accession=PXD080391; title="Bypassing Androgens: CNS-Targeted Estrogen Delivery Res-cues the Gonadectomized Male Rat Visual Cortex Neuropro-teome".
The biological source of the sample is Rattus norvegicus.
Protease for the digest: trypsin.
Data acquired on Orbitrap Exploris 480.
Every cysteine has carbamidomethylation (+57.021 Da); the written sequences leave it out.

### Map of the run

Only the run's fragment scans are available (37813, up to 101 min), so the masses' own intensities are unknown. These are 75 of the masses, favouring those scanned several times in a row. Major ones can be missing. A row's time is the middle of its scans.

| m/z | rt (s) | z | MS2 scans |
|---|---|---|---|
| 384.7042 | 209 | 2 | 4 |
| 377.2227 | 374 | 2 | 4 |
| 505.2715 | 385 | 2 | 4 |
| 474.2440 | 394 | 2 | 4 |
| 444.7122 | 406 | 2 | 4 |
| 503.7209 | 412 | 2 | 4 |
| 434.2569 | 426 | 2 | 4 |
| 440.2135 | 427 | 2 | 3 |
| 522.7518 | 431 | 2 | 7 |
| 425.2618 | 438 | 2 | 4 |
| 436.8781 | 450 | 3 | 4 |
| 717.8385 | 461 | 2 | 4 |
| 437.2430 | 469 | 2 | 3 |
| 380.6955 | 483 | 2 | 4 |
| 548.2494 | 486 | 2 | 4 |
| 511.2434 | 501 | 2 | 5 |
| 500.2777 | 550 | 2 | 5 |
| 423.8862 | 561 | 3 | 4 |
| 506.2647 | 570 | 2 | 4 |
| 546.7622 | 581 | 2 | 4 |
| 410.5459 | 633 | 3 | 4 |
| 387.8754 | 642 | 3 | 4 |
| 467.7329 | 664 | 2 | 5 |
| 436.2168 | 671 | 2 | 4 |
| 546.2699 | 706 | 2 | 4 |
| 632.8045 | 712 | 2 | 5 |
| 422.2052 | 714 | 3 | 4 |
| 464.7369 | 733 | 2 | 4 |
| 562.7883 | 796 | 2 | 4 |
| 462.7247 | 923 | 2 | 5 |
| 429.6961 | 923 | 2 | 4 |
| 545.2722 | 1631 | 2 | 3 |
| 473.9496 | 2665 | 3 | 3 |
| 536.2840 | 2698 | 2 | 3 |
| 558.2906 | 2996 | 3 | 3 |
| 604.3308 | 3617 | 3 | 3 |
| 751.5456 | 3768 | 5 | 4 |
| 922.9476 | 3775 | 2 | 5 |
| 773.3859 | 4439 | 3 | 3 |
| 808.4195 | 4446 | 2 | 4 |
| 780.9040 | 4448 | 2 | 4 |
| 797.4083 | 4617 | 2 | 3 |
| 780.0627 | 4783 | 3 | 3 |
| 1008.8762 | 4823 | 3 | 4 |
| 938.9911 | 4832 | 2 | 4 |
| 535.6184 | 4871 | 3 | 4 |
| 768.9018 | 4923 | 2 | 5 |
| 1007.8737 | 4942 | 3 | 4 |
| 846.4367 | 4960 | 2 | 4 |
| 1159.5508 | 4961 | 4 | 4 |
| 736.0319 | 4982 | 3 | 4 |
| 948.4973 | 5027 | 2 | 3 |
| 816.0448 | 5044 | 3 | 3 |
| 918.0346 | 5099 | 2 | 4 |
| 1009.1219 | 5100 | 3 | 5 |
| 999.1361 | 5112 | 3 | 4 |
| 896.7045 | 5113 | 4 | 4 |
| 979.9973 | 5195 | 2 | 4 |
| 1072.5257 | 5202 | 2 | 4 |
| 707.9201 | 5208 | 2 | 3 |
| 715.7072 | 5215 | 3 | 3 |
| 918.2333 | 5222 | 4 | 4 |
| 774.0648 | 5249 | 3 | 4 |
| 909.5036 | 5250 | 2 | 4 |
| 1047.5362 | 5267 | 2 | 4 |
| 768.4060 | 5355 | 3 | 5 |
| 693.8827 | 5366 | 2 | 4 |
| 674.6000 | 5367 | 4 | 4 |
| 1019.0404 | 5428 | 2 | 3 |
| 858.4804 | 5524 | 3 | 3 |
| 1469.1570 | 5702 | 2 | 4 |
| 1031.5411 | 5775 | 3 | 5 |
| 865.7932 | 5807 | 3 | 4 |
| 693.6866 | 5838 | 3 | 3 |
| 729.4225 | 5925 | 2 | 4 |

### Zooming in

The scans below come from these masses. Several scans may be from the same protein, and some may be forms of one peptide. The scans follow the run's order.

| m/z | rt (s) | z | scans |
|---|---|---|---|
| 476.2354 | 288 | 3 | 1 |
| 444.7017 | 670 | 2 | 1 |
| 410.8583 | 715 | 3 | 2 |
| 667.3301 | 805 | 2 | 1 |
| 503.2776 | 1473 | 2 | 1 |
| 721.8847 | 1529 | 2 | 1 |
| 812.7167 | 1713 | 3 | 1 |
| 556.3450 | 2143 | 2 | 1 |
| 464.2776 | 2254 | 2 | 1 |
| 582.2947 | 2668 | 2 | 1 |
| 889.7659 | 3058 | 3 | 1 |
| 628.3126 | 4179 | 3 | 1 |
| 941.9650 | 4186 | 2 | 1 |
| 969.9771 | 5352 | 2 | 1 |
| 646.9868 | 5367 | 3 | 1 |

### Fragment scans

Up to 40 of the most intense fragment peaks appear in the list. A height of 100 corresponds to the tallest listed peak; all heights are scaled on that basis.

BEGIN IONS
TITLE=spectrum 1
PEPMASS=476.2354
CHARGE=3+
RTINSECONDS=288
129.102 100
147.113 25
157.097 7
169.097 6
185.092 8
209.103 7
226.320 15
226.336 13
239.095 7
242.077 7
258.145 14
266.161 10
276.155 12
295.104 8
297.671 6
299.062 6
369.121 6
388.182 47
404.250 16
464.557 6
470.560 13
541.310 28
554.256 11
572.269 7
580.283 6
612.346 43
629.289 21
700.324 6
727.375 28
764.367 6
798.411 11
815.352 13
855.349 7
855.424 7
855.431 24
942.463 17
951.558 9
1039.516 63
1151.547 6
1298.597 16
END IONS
Peptide call: KGSDPSGADAHKEK - almost certain
From: Erythrocyte membrane protein band 4.1-like 2 (Epb41l2, A0A0G2K162)
Fragment assignments:
129.102 → y1-H2O
147.113 → y1
157.097 → internal-PS-CO
169.097 → b2-NH3
185.092 → internal-PS
209.103 → internal-AH
258.145 → y2-H2O
266.161 → internal-HK
276.155 → y2
297.671 → y5-H2O++
388.182 → b4
404.250 → y3
470.560 → prec-NH3+++
541.310 → y4
554.256 → b6-H2O
572.269 → b6
612.346 → y5
629.289 → b7
700.324 → b8
727.375 → y6
798.411 → y7
815.352 → b9
855.431 → y8
942.463 → y9
1039.516 → y10
1151.547 → b12
1298.597 → y13

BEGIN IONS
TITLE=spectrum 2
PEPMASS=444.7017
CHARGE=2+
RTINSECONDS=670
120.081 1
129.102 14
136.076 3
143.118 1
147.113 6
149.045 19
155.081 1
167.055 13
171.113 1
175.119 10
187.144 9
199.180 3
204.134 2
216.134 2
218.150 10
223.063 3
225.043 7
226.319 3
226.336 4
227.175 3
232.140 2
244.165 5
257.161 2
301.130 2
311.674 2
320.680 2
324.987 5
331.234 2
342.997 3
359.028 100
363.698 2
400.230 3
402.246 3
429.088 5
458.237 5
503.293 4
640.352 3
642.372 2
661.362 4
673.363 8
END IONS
Peptide call: GEFNHER - about even
From: Sodium/potassium-transporting ATPase subunit beta-1 (Atp1b1, P07340), if the peptide is right
Fragment assignments:
120.081 → immonium F
175.119 → y1

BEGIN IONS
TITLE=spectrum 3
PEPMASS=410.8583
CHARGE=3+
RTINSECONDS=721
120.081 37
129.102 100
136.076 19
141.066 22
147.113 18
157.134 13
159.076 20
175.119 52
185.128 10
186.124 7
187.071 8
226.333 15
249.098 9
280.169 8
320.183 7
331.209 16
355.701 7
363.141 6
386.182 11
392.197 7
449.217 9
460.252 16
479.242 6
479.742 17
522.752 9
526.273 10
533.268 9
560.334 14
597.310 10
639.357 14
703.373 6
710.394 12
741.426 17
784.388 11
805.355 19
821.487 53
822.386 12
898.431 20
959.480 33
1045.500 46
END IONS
Peptide call: GEFNHERGER - highly likely
From: Sodium/potassium-transporting ATPase subunit beta-1 (Atp1b1, P07340)
Fragment assignments:
120.081 → immonium F
159.076 → a2
175.119 → y1
187.071 → b2
392.197 → y6++
449.217 → y7++
522.752 → y8++

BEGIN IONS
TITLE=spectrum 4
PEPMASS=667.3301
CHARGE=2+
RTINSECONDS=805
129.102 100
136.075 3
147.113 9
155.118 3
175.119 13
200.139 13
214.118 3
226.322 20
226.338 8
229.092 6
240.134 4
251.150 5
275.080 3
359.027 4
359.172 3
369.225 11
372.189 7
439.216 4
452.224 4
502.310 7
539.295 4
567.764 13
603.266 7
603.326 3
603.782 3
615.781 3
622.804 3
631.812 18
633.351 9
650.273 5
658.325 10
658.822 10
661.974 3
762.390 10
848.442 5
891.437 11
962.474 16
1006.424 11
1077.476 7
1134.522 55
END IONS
Peptide call: AKGDAEEMAQRK - almost certain
From: Erythrocyte membrane protein band 4.1-like 2 (Epb41l2, A0A0G2K162)
Fragment assignments:
129.102 → y1-H2O
147.113 → y1
200.139 → b2
240.134 → b3-NH3
372.189 → b4
502.310 → y4
567.764 → y10++
622.804 → y11-H2O++
631.812 → y11++
633.351 → y5
658.325 → prec-H2O++
658.822 → prec-NH3++
762.390 → y6
891.437 → y7
962.474 → y8
1134.522 → y10

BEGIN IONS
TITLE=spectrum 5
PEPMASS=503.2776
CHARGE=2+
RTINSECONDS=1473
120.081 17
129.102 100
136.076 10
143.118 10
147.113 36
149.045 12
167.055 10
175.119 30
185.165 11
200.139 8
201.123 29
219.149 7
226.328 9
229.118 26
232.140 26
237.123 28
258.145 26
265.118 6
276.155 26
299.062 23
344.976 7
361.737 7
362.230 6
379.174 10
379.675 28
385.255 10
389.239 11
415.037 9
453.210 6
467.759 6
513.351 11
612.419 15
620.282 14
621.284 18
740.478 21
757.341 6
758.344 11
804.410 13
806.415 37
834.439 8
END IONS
Peptide call: AKGQALFDR - more likely than not
From: Erythrocyte membrane protein band 4.1-like 2 (Epb41l2, A0A0G2K162), if the peptide is right
Fragment assignments:
120.081 → immonium F
175.119 → y1
200.139 → b2
467.759 → y8++
806.415 → y7

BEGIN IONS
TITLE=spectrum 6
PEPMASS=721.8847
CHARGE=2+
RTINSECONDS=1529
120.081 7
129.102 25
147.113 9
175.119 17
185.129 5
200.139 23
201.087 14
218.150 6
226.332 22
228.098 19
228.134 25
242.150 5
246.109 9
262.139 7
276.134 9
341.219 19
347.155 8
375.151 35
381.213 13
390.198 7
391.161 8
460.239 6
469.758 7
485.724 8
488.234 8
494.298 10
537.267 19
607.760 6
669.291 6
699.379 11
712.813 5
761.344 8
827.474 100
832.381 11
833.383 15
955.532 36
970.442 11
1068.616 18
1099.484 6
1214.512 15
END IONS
Peptide call: SSAEIQPAEQVRK - highly likely
From: Erythrocyte membrane protein band 4.1-like 2 (Epb41l2, A0A0G2K162)
Fragment assignments:
129.102 → y1-H2O
147.113 → y1
200.139 → internal-QV-CO
201.087 → internal-AE
228.098 → b3-H2O
228.134 → internal-QV
242.150 → internal-IQ
246.109 → b3
347.155 → a4
375.151 → b4
460.239 → a5
469.758 → y8-NH3++
488.234 → b5
827.474 → y7
955.532 → y8
1068.616 → y9

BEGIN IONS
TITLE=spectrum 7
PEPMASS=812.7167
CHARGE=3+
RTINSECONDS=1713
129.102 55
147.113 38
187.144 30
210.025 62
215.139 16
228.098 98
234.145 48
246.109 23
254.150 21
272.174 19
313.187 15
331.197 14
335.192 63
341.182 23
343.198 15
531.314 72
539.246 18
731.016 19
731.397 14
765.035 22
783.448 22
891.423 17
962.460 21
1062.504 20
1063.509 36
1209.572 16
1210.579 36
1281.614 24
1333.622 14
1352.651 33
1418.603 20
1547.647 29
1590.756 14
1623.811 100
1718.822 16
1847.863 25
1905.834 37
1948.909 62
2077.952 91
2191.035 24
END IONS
Peptide call: GSTIETEQKEDRSEDAEPVTSK - almost certain
From: ENAH, actin regulator (Enah, A0A8I6GMP8)
Fragment assignments:
129.102 → y1-H2O
147.113 → y1
187.144 → internal-TI-CO
215.139 → internal-TI
228.098 → b3-H2O
234.145 → y2
246.109 → b3
335.192 → y3
341.182 → b4-H2O
531.314 → y5
731.016 → y19+++
731.397 → y7
1062.504 → y10
1333.622 → y12
1718.822 → y15
1847.863 → y16
1905.834 → b17
1948.909 → y17
2077.952 → y18
2191.035 → y19

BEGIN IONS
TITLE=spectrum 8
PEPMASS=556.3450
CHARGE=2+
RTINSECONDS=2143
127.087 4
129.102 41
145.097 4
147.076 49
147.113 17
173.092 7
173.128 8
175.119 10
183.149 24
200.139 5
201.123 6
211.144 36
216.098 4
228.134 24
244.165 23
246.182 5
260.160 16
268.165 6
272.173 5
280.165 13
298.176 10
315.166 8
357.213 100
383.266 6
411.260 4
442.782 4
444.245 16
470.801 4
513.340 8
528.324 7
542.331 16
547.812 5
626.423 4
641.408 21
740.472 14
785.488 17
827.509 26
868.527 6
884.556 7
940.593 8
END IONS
Peptide call: GGIVSQVKVPK - highly likely
From: Ubiquitin-like modifier-activating enzyme 1 (Uba1, Q5U300)
Fragment assignments:
129.102 → y1-H2O
147.113 → y1
200.139 → a3
228.134 → b3
244.165 → y2
442.782 → y8++
785.488 → y7
868.527 → b9
884.556 → y8

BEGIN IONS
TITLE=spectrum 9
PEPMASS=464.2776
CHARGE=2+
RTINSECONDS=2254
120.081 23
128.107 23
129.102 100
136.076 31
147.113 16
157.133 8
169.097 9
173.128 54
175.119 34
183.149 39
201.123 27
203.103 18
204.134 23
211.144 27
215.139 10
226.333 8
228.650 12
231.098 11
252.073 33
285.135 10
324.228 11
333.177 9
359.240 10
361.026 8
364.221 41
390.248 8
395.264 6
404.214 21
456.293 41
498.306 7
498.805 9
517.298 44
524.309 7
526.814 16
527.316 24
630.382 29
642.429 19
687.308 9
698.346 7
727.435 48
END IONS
Peptide call: VTPLLAEGK - almost certain
From: Erythrocyte membrane protein band 4.1-like 2 (Epb41l2, A0A0G2K162)
Fragment assignments:
129.102 → y1-H2O
147.113 → y1
173.128 → a2
201.123 → b2
204.134 → y2
324.228 → internal-PLL
333.177 → y3
364.221 → y7++
395.264 → internal-PLLA
404.214 → y4
517.298 → y5
524.309 → internal-PLLAE
630.382 → y6
727.435 → y7

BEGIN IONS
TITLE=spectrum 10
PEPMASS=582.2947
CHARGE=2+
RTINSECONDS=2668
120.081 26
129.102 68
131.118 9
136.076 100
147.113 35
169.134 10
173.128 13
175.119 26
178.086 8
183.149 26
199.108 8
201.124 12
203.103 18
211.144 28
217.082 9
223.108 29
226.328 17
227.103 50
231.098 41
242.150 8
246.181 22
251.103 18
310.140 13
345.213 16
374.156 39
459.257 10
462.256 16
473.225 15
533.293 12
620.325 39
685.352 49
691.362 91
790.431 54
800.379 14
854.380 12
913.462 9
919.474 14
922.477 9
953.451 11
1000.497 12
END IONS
Peptide call: [Acetyl]-TTEVASASEVK - almost certain
From: Erythrocyte membrane protein band 4.1-like 2 (Epb41l2, A0A0G2K162)
Fragment assignments:
129.102 → y1-H2O
147.113 → y1
227.103 → b2-H2O
246.181 → y2
374.156 → b3
462.256 → y4
473.225 → b4
533.293 → y5
620.325 → y6
691.362 → y7
790.431 → y8
919.474 → y9

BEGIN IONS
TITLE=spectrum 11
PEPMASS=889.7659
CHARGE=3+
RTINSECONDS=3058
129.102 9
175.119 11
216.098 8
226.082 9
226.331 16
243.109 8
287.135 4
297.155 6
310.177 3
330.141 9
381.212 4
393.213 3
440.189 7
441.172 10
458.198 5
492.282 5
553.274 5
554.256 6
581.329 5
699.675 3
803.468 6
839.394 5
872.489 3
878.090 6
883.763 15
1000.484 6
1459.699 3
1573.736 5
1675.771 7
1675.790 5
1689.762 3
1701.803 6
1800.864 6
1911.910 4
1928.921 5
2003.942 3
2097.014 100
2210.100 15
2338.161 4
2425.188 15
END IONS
Peptide call: QNSQLPAQVQNGPSQEEMEIQRR - almost certain
From: ENAH, actin regulator (Enah, A0A8I6GMP8)
Fragment assignments:
175.119 → y1
216.098 → internal-SQ
226.082 → b2-NH3
243.109 → b2
297.155 → internal-PAQ
330.141 → b3
440.189 → b4-H2O
441.172 → b4-NH3
458.198 → b4
553.274 → b5-H2O
554.256 → b5-NH3
883.763 → prec-H2O+++
1000.484 → y17++
1459.699 → y12
1573.736 → y13
1701.803 → y14
1800.864 → y15
1911.910 → y16-NH3
1928.921 → y16
2097.014 → y18
2210.100 → y19
2338.161 → y20
2425.188 → y21

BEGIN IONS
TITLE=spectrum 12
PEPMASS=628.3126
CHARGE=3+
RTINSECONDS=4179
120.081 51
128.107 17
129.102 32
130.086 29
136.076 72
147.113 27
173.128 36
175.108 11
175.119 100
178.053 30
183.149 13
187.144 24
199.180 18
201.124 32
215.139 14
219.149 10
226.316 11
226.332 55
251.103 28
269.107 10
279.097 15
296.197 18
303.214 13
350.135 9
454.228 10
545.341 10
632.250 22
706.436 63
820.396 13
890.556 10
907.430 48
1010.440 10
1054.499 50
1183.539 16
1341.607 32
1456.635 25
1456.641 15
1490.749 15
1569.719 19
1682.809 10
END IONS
Peptide call: VTLLDGTEFSCDLEKR - almost certain
From: Erythrocyte membrane protein band 4.1-like 2 (Epb41l2, A0A0G2K162)
Fragment assignments:
120.081 → immonium F
173.128 → a2
175.119 → y1
187.144 → internal-TL-CO
201.124 → b2
215.139 → internal-TL
296.197 → b3-H2O
303.214 → y2
545.341 → y4
820.396 → y6
907.430 → y7
1054.499 → y8
1183.539 → y9
1341.607 → y11
1456.635 → y12
1569.719 → y13
1682.809 → y14

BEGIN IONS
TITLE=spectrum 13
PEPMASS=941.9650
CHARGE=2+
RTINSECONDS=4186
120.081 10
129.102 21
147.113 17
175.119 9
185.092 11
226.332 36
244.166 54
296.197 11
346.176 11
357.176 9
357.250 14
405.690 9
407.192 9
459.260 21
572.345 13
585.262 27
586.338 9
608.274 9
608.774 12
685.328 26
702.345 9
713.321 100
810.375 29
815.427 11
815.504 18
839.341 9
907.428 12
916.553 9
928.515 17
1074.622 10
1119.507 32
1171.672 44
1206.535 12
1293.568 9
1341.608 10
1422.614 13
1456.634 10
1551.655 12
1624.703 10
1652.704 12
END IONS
Same neutral mass as scan 12, at another charge and at about the same time. Recurring here: that scan's y1, y7, y11 and y12.
Peptide call: VTLLDGTEFSCDLEKR - highly likely
From: Erythrocyte membrane protein band 4.1-like 2 (Epb41l2, A0A0G2K162)
Fragment assignments:
120.081 → immonium F
175.119 → y1
296.197 → b3-H2O
907.428 → y7
1341.608 → y11
1456.634 → y12

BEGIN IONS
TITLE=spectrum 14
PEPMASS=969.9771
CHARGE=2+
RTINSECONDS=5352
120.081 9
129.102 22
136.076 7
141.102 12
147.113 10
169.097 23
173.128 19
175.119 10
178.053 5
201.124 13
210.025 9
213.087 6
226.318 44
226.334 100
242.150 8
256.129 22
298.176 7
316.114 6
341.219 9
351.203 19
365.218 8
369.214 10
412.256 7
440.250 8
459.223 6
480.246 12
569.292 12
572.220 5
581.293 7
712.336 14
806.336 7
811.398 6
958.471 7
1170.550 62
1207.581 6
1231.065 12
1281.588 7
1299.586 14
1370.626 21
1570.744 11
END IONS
Peptide call: SLPASLAEPDFVMTDFAK - almost certain
From: Ubiquitin-like modifier-activating enzyme 1 (Uba1, Q5U300)
Fragment assignments:
120.081 → immonium F
129.102 → y1-H2O
141.102 → internal-PA-CO
147.113 → y1
169.097 → internal-PA
173.128 → a2
201.124 → b2
213.087 → internal-PD
256.129 → internal-PAS
298.176 → b3
341.219 → a4
351.203 → b4-H2O
365.218 → y3
369.214 → b4
440.250 → internal-PASLA
459.223 → internal-PDFV
480.246 → y4
569.292 → internal-PASLAE
581.293 → y5
712.336 → y6
811.398 → y7
958.471 → y8
1170.550 → y10
1281.588 → y11-H2O
1299.586 → y11
1370.626 → y12
1570.744 → y14

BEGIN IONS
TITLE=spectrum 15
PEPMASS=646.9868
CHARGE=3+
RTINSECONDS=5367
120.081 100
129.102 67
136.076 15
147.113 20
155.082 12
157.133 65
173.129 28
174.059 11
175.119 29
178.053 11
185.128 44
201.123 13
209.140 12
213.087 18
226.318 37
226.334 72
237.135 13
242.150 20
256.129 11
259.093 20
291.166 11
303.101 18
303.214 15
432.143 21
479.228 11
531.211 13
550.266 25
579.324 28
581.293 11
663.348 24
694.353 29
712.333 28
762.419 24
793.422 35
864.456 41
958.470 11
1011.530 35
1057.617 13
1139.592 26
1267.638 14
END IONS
Same neutral mass as scan 14, at another charge and at about the same time. The peaks in common include scan 14's b2, y1, y5, y6 and y8.
Peptide call: SLPASLAEPDFVMTDFAK - highly likely
From: Ubiquitin-like modifier-activating enzyme 1 (Uba1, Q5U300)
Fragment assignments:
120.081 → immonium F
129.102 → y1-H2O
147.113 → y1
173.129 → a2
201.123 → b2
256.129 → internal-PAS
581.293 → y5
712.333 → y6
958.470 → y8
Likely also present: ALLQM[Oxidation]VQQFAVDFEKR [z=3] - y1 175.119, b2 185.128, y2 303.214, y4 579.324, y5 694.353, y6 793.422, y7 864.456, y8 1011.530, y9 1139.592, y10 1267.638

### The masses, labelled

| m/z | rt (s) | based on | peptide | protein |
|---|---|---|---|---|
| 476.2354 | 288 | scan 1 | KGSDPSGADAHKEK | Epb41l2 |
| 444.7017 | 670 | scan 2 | GEFNHER (uncertain) | Atp1b1, if the peptide is right |
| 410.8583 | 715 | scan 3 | GEFNHERGER | Atp1b1 |
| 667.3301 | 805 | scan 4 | AKGDAEEMAQRK | Epb41l2 |
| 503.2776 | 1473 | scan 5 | AKGQALFDR (uncertain) | Epb41l2, if the peptide is right |
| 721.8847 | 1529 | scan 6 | SSAEIQPAEQVRK | Epb41l2 |
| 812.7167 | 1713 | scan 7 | GSTIETEQKEDRSEDAEPVTSK | Enah |
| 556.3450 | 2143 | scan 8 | GGIVSQVKVPK | Uba1 |
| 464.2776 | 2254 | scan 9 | VTPLLAEGK | Epb41l2 |
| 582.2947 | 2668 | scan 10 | [Acetyl]-TTEVASASEVK | Epb41l2 |
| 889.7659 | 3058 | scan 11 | QNSQLPAQVQNGPSQEEMEIQRR | Enah |
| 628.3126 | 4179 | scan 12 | VTLLDGTEFSCDLEKR | Epb41l2 |
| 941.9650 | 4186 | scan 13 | VTLLDGTEFSCDLEKR | Epb41l2 |
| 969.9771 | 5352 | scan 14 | SLPASLAEPDFVMTDFAK | Uba1 |
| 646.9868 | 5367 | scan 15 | SLPASLAEPDFVMTDFAK | Uba1 |

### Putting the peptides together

- Scans 1, 4, 6, 9, 10, 12 and 13: 6 peptides of Erythrocyte membrane protein band 4.1-like 2 (Epb41l2, A0A0G2K162). These scans cover residues 2-26, 125-136, 153-165, 217-232 and 595-603 of its 1048 residues. Scan 5 may belong here too.
- Scans 7 and 11: 2 peptides of ENAH, actin regulator (Enah, A0A8I6GMP8). These scans cover residues 146-168 and 699-720 of its 807 residues.
- Scans 8, 14 and 15: 2 peptides of Ubiquitin-like modifier-activating enzyme 1 (Uba1, Q5U300). These scans cover residues 289-299 and 305-322 of its 1058 residues.